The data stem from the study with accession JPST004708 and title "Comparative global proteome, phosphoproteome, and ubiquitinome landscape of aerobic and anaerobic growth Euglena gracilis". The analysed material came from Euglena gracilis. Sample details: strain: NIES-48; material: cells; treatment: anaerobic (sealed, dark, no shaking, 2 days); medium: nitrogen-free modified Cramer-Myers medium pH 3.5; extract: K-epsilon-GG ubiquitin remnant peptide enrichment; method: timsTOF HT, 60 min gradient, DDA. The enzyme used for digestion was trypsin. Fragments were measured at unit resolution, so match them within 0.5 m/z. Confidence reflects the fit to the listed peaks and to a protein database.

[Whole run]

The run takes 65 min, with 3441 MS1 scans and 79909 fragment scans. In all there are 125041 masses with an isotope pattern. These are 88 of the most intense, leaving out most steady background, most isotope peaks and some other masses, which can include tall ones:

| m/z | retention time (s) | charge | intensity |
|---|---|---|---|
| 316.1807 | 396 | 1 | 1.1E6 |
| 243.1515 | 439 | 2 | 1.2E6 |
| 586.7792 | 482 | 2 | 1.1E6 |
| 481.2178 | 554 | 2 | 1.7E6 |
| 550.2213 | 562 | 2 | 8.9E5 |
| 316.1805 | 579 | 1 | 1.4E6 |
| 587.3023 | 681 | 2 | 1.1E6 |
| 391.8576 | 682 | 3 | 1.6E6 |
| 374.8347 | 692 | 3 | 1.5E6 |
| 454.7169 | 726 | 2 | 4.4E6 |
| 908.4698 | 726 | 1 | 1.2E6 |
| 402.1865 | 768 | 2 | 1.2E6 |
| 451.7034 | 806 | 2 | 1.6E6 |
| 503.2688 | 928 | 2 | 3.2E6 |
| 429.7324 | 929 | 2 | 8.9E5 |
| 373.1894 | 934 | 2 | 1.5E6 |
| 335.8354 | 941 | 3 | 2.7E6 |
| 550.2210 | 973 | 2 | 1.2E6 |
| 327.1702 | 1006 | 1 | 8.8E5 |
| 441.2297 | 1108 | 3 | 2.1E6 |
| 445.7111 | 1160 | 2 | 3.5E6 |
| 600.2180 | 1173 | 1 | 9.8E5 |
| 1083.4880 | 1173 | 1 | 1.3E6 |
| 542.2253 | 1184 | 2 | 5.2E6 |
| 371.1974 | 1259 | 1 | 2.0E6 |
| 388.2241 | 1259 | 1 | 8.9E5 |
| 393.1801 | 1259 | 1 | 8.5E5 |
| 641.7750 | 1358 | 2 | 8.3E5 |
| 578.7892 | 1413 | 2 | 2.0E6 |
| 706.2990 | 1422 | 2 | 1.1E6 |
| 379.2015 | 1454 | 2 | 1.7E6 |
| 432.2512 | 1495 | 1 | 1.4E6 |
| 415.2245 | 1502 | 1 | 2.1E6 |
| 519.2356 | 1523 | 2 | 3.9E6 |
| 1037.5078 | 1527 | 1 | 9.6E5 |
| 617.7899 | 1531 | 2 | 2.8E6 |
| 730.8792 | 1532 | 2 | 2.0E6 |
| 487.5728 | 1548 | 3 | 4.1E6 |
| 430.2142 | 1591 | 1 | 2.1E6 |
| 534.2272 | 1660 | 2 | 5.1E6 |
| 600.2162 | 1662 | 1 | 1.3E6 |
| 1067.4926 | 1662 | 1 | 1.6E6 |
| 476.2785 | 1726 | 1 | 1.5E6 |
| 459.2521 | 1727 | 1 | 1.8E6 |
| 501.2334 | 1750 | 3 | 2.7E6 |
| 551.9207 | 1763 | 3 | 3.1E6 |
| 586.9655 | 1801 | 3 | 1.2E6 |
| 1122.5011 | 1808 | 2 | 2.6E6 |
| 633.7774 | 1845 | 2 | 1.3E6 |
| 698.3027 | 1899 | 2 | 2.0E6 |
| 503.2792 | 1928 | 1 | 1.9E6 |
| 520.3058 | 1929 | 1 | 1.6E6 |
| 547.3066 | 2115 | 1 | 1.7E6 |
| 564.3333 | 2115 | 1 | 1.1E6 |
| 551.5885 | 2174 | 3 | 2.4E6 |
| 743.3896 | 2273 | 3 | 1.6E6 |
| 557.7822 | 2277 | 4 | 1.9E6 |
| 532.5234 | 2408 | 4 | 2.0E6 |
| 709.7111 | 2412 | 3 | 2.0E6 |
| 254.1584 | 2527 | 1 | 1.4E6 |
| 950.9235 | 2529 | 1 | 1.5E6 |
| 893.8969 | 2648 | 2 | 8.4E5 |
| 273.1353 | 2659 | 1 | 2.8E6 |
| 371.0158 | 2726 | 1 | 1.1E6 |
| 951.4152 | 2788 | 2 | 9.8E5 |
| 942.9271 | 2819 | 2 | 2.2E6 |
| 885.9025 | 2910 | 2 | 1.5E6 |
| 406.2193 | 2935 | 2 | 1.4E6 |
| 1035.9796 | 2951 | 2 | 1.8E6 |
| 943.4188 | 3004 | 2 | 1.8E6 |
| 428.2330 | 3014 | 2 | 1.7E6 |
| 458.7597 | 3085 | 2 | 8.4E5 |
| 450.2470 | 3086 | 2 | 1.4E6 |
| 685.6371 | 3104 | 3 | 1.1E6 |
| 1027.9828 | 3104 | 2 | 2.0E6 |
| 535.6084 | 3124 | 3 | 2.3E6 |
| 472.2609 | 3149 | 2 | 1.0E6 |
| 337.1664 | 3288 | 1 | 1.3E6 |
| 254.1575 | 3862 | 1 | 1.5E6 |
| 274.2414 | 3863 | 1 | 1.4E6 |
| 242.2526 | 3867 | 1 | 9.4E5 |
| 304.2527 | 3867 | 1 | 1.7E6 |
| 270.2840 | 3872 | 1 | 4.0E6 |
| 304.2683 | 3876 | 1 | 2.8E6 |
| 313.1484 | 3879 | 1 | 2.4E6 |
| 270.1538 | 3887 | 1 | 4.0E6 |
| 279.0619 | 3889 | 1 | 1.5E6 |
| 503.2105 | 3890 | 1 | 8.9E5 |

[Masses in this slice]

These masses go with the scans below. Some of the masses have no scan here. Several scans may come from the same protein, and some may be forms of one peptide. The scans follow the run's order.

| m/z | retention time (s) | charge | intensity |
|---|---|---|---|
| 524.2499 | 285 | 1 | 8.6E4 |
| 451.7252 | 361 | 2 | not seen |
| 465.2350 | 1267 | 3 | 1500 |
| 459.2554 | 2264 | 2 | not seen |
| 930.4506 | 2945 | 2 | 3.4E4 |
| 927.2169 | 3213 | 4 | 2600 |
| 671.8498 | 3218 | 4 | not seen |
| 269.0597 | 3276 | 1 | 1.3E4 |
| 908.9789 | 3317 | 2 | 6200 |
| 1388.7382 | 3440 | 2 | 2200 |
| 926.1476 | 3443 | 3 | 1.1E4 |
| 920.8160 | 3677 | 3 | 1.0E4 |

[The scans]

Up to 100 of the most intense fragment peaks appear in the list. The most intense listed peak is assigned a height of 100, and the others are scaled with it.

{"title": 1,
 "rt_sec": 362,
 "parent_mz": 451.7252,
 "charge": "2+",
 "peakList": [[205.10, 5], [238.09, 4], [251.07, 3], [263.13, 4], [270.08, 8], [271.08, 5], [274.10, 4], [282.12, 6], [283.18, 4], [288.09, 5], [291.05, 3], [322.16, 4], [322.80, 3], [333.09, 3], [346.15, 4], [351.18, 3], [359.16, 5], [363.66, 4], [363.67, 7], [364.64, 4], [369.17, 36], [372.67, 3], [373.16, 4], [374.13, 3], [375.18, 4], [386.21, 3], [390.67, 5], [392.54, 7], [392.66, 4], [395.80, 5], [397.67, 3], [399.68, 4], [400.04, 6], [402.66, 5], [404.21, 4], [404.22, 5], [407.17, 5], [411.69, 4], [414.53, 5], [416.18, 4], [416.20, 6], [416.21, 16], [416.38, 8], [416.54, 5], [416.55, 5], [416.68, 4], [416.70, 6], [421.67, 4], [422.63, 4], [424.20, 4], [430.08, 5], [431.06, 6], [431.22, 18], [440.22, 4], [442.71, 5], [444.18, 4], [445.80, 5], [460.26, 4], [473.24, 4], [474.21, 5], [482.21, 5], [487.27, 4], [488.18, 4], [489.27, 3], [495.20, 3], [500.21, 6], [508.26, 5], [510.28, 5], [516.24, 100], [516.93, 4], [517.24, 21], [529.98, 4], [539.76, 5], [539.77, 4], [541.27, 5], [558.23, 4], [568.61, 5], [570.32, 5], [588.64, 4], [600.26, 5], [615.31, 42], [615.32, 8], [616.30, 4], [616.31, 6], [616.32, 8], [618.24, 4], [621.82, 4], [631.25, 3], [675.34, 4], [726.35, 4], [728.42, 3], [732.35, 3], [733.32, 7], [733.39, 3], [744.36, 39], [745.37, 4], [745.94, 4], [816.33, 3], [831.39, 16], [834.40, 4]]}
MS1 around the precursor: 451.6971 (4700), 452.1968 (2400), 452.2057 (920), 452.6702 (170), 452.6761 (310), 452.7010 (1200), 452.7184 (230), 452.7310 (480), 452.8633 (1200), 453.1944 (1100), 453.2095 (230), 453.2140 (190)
What it could be:
* ASEVFHGR | secure, 99%
Source protein: Chloroplast light-harvesting complex I protein (Lhca10, A8HPE4, Euglena gracilis)
Marked peaks:
- 516.24: y4
- 615.31: y5
- 744.36: y6
- 369.17: y3
- 416.21: y7^2+
- 831.39: y7
- 270.08: b3-H2O
- 288.09: b3
- 745.37: y6 isotope
- 726.35: y6-H2O

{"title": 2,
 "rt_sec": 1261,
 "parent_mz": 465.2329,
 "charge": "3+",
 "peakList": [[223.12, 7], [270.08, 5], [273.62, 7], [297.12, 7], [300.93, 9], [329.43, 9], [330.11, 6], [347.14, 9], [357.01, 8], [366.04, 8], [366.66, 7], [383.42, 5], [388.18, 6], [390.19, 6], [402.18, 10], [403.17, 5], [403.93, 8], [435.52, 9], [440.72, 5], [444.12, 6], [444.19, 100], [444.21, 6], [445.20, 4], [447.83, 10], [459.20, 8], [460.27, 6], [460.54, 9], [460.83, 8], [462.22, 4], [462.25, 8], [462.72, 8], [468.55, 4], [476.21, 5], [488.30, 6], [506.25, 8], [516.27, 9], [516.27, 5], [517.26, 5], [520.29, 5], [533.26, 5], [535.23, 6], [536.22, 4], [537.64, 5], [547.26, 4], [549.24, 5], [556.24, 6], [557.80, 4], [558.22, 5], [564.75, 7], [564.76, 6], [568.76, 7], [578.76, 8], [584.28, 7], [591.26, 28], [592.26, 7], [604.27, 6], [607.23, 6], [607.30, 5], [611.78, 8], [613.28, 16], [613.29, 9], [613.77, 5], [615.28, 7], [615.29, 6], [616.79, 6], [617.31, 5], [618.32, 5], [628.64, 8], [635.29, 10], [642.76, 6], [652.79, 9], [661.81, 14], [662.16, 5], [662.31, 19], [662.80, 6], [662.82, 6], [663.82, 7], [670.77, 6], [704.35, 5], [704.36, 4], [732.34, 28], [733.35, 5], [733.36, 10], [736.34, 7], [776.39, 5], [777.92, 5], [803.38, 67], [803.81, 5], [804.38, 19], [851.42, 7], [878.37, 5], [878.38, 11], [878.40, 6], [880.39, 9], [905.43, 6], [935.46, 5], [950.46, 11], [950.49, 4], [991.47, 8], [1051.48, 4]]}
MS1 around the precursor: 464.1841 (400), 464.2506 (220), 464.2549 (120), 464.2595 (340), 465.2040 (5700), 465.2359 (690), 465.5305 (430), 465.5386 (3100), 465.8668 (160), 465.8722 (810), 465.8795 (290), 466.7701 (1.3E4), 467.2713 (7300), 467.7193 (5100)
What it could be:
* APPHLTGEFPGDR | secure, 99%
Source protein: Chloroplast light-harvesting complex I protein (Lhca10, A8HPE4, Euglena gracilis)
Marked peaks:
- 444.19: y4
- 803.38: b8
- 591.26: y5
- 662.31: y12^2+
- 613.28: y11^2+
- 878.38: y8
- 950.46: b9
- 402.18: b8^2+
- 652.79: y12-H2O^2+
- 347.14: y3
- 516.27: b5
- 991.47: y9
- 592.26: y5 isotope
- 564.75: y10^2+
- 617.31: b6

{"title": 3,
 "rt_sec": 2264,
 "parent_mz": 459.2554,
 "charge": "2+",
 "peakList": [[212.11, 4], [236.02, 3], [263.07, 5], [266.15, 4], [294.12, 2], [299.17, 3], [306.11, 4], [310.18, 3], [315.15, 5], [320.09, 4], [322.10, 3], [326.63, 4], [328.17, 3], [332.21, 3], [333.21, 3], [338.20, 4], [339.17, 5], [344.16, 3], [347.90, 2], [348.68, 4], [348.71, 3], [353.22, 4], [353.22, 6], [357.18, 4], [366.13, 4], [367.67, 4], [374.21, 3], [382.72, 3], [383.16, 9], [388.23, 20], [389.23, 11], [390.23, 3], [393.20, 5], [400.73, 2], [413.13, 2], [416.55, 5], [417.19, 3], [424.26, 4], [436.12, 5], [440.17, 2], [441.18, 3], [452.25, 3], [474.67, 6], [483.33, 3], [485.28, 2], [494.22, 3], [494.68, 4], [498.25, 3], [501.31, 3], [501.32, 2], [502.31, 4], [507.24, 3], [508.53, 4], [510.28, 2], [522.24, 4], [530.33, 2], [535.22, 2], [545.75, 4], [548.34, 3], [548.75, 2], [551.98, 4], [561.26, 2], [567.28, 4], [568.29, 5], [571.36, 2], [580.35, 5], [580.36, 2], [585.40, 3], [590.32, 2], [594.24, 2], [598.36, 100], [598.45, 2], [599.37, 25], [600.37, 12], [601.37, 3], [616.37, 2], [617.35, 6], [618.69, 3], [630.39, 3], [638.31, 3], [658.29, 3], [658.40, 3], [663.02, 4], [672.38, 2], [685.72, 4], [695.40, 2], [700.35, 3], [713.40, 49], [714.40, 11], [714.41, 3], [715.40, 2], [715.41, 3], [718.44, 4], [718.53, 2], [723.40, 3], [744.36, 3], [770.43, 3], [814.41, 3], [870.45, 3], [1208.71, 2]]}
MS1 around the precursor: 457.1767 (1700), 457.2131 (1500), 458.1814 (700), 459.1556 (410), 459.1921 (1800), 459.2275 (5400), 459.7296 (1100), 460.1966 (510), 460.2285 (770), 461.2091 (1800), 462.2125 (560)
What it could be:
* GFDPLGLAK | secure, 98%
Source protein: Chloroplast light-harvesting complex I protein (Lhca10, A8HPE4, Euglena gracilis)
Marked peaks:
- 598.36: y6
- 713.40: y7
- 388.23: y4
- 714.40: y7 isotope
- 320.09: b3
- 501.31: y5
- 417.19: b4
- 700.35: b7
- 695.40: y7-H2O
- 530.33: b5

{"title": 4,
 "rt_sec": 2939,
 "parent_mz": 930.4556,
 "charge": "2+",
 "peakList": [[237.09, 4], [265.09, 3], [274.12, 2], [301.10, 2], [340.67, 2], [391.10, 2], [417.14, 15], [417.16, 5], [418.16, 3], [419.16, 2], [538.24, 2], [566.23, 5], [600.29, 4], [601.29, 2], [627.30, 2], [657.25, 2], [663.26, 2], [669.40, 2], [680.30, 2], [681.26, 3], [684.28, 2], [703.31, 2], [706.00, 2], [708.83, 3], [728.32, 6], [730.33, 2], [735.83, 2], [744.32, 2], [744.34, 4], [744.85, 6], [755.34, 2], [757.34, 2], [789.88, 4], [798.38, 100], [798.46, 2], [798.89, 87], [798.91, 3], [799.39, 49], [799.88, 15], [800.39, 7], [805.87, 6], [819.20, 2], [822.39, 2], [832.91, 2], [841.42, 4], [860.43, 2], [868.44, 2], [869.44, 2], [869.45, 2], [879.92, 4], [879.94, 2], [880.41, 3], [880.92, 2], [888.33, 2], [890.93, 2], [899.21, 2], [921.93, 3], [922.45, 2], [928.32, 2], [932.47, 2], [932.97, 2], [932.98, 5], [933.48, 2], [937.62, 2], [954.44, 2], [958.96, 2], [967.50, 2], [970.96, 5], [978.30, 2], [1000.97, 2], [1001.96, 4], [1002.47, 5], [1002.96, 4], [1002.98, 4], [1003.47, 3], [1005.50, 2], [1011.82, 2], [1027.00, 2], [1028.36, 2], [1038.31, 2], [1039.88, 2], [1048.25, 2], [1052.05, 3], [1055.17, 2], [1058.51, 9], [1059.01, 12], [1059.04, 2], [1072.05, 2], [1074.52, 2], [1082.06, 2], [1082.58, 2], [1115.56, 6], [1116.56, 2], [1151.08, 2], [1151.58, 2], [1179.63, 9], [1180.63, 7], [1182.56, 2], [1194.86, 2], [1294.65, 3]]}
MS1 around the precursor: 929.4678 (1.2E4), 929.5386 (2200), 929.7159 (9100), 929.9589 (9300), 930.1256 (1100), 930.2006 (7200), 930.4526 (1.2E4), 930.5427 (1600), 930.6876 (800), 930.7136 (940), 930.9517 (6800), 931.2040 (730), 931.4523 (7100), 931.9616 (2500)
What it could be:
* TYPGFDPLQLTSEYTK | secure, 99%
Source protein: Chloroplast light-harvesting complex I protein (Lhca10, A8HPE4, Euglena gracilis)
Marked peaks:
- 798.38: y14^2+
- 1179.63: y10
- 1180.63: y10 isotope
- 728.32: y6
- 1115.56: b10-NH3
- 1002.47: b9-NH3
- 566.23: b5
- 841.42: y7
- 237.09: a2
- 681.26: b6
- 1294.65: y11
- 265.09: b2
- 627.30: y5
- 538.24: a5
- 1082.58: y9
- 1116.56: b10-NH3 isotope

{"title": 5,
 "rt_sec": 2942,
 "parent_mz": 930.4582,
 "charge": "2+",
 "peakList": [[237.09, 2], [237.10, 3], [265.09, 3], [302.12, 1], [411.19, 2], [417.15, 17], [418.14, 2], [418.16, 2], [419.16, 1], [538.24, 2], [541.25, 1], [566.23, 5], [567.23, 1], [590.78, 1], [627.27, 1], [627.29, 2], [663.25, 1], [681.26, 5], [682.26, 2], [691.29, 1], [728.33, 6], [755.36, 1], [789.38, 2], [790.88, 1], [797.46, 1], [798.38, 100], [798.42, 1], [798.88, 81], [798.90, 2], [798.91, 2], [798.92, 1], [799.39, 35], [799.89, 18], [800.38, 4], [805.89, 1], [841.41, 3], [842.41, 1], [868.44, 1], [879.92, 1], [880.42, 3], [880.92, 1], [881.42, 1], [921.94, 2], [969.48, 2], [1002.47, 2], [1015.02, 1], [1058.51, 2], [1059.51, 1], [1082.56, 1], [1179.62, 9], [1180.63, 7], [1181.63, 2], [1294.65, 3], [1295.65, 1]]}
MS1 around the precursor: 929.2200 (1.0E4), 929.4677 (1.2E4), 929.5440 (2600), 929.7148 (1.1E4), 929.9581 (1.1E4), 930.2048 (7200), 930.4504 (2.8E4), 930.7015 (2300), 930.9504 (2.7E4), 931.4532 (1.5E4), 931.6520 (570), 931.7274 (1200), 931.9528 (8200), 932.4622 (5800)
Same precursor as scan 4 and at about the same time. Recurring here: that scan's b5, b6, y5, y6, y7, y10, y11 and y14^2+.
What it could be:
* TYPGFDPLQLTSEYTK | probable, 90%
Source protein: Chloroplast light-harvesting complex I protein (Lhca10, A8HPE4, Euglena gracilis)
Marked peaks:
- 798.38: y14^2+
- 1179.62: y10
- 1180.63: y10 isotope
- 728.33: y6
- 566.23: b5
- 681.26: b6
- 265.09: b2
- 1294.65: y11
- 841.41: y7
- 880.42: y15^2+
- 237.10: a2
- 789.38: y14-H2O^2+
- 969.48: y8
- 1002.47: b9-NH3
- 411.19: y3
- 627.29: y5
- 682.26: b6 isotope
- 567.23: b5 isotope
- 1295.65: y11 isotope
- 842.41: y7 isotope

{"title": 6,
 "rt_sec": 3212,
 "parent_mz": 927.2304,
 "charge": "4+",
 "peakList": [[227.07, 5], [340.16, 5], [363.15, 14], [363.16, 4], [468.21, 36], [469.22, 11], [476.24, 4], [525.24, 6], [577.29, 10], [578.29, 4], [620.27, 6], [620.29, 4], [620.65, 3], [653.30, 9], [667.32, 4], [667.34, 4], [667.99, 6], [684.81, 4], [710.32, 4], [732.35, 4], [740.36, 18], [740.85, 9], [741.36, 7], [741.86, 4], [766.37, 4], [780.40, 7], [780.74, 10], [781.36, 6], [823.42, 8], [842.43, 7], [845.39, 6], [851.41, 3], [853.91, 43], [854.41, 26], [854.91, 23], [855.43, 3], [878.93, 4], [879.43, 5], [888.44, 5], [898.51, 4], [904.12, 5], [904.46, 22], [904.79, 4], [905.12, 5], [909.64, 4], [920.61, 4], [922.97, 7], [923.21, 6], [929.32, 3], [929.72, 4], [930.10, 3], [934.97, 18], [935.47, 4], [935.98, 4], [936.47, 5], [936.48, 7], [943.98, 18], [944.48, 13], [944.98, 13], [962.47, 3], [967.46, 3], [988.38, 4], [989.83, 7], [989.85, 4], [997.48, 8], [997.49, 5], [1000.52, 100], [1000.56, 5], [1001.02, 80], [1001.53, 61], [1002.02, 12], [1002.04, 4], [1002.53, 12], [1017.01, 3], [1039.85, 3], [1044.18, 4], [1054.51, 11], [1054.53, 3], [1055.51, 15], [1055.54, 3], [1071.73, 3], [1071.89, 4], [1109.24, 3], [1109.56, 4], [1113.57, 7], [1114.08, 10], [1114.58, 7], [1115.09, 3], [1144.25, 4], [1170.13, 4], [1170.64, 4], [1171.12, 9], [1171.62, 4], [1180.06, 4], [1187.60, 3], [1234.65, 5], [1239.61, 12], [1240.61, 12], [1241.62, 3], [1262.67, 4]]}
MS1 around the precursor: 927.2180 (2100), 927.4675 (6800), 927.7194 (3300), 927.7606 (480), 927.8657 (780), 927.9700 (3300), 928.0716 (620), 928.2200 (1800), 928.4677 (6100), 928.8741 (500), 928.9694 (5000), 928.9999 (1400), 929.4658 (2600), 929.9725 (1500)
What it could be:
* SSEVFHSRLAM(ox)LGVVGSLIPELQGQGAWYTLSEK | secure, 99%
Source protein: Chloroplast light-harvesting complex I protein (Lhca10, A8HPE4, Euglena gracilis)
Marked peaks:
- 1000.52: b19^2+
- 853.91: y15^2+
- 740.36: y6
- 934.97: b18-H2O^2+
- 943.98: b18^2+
- 363.15: y3
- 1239.61: y11
- 1240.61: y11 isotope
- 1054.51: y9
- 780.74: b22^3+
- 577.29: y5
- 1114.08: b21^2+
- 740.85: y13^2+
- 997.48: y8
- 823.42: b23^3+
- 1114.58: b10
- 1170.13: b22^2+
- 578.29: y5 isotope
- 476.24: y4
- 1262.67: b24^2+

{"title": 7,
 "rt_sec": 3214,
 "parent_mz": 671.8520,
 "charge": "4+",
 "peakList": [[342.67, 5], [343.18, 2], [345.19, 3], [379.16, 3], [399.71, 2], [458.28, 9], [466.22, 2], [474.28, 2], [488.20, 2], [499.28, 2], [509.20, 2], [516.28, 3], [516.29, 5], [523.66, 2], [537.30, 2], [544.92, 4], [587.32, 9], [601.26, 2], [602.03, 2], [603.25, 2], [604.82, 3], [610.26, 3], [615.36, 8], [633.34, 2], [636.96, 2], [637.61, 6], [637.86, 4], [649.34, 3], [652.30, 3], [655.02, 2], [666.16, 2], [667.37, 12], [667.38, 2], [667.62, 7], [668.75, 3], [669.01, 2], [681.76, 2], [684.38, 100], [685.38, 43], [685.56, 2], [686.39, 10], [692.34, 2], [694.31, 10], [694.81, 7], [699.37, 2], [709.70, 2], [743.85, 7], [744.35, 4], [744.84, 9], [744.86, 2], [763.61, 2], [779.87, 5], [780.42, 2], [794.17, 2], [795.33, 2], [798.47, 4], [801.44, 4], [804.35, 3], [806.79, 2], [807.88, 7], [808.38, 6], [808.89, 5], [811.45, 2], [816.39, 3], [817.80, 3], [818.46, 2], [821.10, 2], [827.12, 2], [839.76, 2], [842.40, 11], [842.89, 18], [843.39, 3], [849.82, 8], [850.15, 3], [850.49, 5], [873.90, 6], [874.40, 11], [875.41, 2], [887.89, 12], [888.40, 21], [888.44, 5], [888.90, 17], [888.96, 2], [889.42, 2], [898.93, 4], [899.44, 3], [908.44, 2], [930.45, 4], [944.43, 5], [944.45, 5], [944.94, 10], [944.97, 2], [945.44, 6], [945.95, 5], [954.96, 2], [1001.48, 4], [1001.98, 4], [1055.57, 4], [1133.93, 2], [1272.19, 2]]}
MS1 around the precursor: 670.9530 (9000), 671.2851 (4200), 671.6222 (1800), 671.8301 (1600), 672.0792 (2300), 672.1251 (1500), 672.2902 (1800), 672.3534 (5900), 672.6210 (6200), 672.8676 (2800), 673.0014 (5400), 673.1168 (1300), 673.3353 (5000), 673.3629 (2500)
What it could be:
* ASEVFHGRMAMLGVAGC(cam)LIPELLGR | secure, 99%
Source protein: Chloroplast light-harvesting complex I protein (Lhca10, A8HPE4, Euglena gracilis)
Marked peaks:
- 684.38: y6
- 685.38: y6 isotope
- 888.40: b17^2+
- 842.89: y23^3+
- 694.31: b13^2+
- 944.94: b18^2+
- 458.28: y4
- 587.32: y5
- 345.19: y3

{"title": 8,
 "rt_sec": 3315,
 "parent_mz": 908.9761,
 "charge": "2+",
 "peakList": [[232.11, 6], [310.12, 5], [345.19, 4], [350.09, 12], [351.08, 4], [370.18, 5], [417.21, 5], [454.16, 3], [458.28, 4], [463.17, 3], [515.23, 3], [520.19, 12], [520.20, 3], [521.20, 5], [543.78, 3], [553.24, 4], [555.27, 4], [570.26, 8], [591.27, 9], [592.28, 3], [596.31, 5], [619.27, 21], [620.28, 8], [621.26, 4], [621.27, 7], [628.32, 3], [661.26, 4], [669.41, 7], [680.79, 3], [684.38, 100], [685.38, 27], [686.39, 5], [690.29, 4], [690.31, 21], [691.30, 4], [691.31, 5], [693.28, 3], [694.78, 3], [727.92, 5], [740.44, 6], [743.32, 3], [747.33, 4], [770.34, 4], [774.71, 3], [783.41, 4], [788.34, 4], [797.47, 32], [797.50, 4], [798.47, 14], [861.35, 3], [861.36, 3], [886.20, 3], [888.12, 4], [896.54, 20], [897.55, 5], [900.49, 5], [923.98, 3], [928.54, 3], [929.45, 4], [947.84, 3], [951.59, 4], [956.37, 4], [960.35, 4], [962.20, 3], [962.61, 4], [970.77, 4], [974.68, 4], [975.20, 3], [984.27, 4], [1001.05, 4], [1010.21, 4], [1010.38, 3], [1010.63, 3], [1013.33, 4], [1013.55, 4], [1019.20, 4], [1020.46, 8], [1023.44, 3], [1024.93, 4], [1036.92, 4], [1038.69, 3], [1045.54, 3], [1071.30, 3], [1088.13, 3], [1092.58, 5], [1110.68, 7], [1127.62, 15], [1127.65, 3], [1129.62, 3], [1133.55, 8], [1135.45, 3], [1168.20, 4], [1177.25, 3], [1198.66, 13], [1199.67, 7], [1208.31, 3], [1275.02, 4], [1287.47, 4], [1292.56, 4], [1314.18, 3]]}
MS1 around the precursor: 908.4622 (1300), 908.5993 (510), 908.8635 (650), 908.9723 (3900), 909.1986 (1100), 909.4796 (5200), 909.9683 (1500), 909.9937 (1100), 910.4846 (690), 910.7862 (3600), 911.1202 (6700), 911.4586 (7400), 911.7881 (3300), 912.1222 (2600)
Against scan 7, this peptide measures about 867.44 Da lighter. Recurring here: that scan's y3, y4 and y6.
What it could be:
* MAM(ox)LGVAGC(cam)LIPELLGR | uncertain, 55%
* M(ox)AMLGVAGC(cam)LIPELLGR | uncertain, 45%
Source protein: Chloroplast light-harvesting complex I protein (Lhca10, A8HPE4, Euglena gracilis)
Marked peaks, assuming the first:
- 684.38: y6
- 797.47: y7
- 685.38: y6 isotope
- 690.31: b7
- 619.27: b6
- 1127.62: y10
- 1198.66: y11
- 520.19: b5
- 350.09: b3
- 591.27: a6
- 620.28: b6 isotope
- 570.26: y5-NH3
- 1133.55: b11
- 1020.46: b10
- 1199.67: y11 isotope
- 232.11: y2
- 691.30: b7 isotope
- 747.33: b8
- 351.08: b3 isotope
- 458.28: y4
- 345.19: y3
- 463.17: b4

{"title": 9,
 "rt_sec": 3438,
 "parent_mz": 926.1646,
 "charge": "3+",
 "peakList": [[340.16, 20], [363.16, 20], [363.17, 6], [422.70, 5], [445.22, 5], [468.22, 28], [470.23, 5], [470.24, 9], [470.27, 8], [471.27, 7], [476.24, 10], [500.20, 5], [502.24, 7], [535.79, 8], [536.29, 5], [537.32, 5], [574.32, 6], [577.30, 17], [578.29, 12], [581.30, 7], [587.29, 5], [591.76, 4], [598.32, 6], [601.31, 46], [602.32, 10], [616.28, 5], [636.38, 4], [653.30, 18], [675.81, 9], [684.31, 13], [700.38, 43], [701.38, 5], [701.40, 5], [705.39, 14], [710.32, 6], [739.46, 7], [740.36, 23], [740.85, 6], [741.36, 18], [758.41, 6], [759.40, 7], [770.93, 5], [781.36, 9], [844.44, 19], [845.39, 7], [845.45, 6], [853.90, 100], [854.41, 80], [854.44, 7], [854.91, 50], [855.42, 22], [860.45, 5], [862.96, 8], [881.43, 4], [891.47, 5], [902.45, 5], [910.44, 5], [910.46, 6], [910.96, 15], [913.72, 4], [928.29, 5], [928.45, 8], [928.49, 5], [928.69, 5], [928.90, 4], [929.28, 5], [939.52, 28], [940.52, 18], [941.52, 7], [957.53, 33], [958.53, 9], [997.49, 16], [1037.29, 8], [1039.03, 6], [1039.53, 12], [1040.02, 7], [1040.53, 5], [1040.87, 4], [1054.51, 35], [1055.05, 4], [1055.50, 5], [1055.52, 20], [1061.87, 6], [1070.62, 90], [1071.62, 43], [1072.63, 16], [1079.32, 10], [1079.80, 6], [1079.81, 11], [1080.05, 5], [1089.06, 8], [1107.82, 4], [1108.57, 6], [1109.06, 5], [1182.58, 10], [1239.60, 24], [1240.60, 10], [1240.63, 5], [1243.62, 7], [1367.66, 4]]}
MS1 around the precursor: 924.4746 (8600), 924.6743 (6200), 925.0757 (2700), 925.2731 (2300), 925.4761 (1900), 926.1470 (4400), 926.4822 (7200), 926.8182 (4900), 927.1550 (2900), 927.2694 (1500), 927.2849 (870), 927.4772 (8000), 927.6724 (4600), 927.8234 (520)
Compared with scan 6, the neutral mass is about 929.42 Da lighter. Recurring here: scan 6's y4, y5, y6, y8, y9, y11, y13^2+ and y15^2+. Moved by the same mass, divided by the ion's charge: that scan's b19^2+ to 535.79 (b11^2+ here), b22^2+ to 705.39 (b14^2+ here).
What it could be:
* LAM(ox)LGVVGSLIPELQGQGAWYTLSEK | secure, 99%
Source protein: Chloroplast light-harvesting complex I protein (Lhca10, A8HPE4, Euglena gracilis)
Marked peaks:
- 853.90: y15^2+
- 1070.62: b11
- 601.31: b6
- 700.38: b7
- 1071.62: b11 isotope
- 1054.51: y9
- 957.53: b10
- 939.52: b10-H2O
- 1239.60: y11
- 740.36: y6
- 363.16: y3
- 844.44: b9
- 940.52: b10-H2O isotope
- 577.30: y5
- 997.49: y8
- 910.96: y16^2+
- 705.39: b14^2+
- 684.31: y12^2+
- 1039.53: y19^2+
- 1240.60: y11 isotope
- 476.24: y4
- 602.32: b6 isotope
- 1182.58: y10
- 958.53: b10 isotope
- 535.79: b11^2+
- 1089.06: y20^2+
- 502.24: b5
- 845.39: b9 isotope
- 740.85: y13^2+
- 701.38: b7 isotope
- 445.22: b4
- 1367.66: y12

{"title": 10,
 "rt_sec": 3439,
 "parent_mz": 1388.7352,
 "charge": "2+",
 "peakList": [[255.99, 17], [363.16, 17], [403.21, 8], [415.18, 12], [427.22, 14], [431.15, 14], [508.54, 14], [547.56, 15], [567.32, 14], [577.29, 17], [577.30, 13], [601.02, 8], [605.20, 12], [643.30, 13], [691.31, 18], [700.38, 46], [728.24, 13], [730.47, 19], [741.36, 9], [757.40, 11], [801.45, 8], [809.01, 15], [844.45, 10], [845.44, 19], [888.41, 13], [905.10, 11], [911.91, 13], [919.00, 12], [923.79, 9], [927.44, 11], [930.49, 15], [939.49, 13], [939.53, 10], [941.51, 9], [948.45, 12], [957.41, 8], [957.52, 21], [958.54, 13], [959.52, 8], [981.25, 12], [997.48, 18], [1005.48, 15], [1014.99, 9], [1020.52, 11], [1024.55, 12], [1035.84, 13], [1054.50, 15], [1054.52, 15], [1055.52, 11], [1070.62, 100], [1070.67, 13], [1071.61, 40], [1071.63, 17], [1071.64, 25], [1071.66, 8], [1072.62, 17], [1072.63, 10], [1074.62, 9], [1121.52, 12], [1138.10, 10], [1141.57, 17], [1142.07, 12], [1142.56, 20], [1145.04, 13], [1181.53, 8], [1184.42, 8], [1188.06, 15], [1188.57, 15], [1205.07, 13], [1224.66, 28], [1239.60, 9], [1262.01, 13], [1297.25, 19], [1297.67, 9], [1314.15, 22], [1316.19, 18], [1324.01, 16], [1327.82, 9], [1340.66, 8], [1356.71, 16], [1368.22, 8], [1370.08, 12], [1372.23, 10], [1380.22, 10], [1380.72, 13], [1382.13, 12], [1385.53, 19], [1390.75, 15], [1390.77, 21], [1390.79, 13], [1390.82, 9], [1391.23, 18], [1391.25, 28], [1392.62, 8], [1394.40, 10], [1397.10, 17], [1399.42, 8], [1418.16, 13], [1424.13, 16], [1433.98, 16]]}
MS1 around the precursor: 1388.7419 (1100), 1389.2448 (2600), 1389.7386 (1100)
Same neutral mass as scan 9, in a different charge state and at about the same time. Shared peaks include scan 9's b9, b10, b11, y3, y5, y8, y9 and y11.
What it could be:
* LAM(ox)LGVVGSLIPELQGQGAWYTLSEK | secure, 99%
Source protein: Chloroplast light-harvesting complex I protein (Lhca10, A8HPE4, Euglena gracilis)
Marked peaks:
- 1070.62: b11
- 700.38: b7
- 957.52: b10
- 997.48: y8
- 363.16: y3
- 577.29: y5
- 1054.50: y9
- 427.22: b4-H2O
- 958.54: b10 isotope
- 939.49: b10-H2O
- 757.40: b8
- 844.45: b9
- 1138.10: y21^2+
- 1239.60: y11
- 1392.62: b14-NH3

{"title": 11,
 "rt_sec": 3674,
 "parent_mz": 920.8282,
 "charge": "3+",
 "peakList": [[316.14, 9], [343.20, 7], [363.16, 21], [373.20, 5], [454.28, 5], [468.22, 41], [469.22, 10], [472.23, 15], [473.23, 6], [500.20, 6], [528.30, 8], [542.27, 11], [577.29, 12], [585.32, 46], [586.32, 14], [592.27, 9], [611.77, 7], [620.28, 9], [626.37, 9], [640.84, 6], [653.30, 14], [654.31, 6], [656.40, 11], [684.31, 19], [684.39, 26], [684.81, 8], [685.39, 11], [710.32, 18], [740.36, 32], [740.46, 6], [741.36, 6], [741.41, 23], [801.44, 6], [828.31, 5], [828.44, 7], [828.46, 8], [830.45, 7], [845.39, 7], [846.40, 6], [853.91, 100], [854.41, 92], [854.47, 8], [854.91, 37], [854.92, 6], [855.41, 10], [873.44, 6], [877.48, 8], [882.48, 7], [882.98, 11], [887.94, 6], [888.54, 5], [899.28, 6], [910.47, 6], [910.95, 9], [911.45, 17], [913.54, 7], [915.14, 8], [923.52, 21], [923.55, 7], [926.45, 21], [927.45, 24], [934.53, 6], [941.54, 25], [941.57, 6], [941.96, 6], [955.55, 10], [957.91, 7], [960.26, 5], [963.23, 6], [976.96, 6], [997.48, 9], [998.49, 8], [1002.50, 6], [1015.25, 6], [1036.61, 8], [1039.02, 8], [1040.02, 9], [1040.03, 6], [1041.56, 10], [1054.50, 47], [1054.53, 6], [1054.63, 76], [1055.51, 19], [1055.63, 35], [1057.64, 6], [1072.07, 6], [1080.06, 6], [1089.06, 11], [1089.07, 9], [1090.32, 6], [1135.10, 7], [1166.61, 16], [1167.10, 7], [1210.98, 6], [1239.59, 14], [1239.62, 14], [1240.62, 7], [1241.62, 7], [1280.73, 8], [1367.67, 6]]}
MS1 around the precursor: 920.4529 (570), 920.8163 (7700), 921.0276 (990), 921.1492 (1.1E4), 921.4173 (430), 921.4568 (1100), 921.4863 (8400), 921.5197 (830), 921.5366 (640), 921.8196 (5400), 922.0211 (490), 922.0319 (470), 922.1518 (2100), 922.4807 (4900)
Compared with scan 10, the neutral mass is about 15.99 Da lighter. The peaks in common include scan 10's y3, y5, y8, y9 and y11. Shifted by that mass: scan 10's b7 to 684.39, b9 to 828.46, b10 to 941.54, b11 to 1054.63.
What it could be:
* LAMLGVVGSLIPELQGQGAWYTLSEK | secure, 99%
Source protein: Chloroplast light-harvesting complex I protein (Lhca10, A8HPE4, Euglena gracilis)
Marked peaks:
- 853.91: y15^2+ or b17^2+
- 1054.63: b11
- 1054.50: y9
- 585.32: b6
- 468.22: b5-H2O
- 740.36: y6
- 684.39: b7
- 941.54: b10
- 926.45: y7
- 363.16: y3
- 923.52: b10-H2O
- 1055.51: b11 isotope
- 1166.61: y22^2+
- 1239.59: y11
- 586.32: b6 isotope
- 577.29: y5
- 882.98: b18^2+
- 1089.06: y20^2+
- 656.40: a7
- 469.22: b5-H2O isotope
- 620.28: y11^2+
- 910.95: y16^2+
- 997.48: y8
- 316.14: b3
- 1280.73: b13
- 828.46: b9
- 1039.02: y19^2+
- 913.54: a10
- 640.84: b13^2+
- 1367.67: y12

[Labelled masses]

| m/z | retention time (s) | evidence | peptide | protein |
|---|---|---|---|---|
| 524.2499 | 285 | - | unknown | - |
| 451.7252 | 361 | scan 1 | ASEVFHGR | Lhca10 |
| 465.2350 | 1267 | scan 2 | APPHLTGEFPGDR | Lhca10 |
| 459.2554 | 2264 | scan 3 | GFDPLGLAK | Lhca10 |
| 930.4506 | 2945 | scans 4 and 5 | TYPGFDPLQLTSEYTK | Lhca10 |
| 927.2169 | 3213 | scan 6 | SSEVFHSRLAM(ox)LGVVGSLIPELQGQGAWYTLSEK | Lhca10 |
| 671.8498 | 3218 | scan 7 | ASEVFHGRMAMLGVAGC(cam)LIPELLGR | Lhca10 |
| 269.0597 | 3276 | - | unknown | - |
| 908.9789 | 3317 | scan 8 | MAM(ox)LGVAGC(cam)LIPELLGR (site uncertain) | Lhca10 |
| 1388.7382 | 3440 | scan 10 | LAM(ox)LGVVGSLIPELQGQGAWYTLSEK | Lhca10 |
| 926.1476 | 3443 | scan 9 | LAM(ox)LGVVGSLIPELQGQGAWYTLSEK | Lhca10 |
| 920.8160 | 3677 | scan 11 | LAMLGVVGSLIPELQGQGAWYTLSEK | Lhca10 |

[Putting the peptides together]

- Scans 1, 2, 3, 4, 5, 6, 7, 8, 9, 10 and 11: 8 peptides of Chloroplast light-harvesting complex I protein (Lhca10, A8HPE4, Euglena gracilis). These scans cover residues 92-100, 110-143, 189-204, 262-274 and 293-317 of its 786 residues.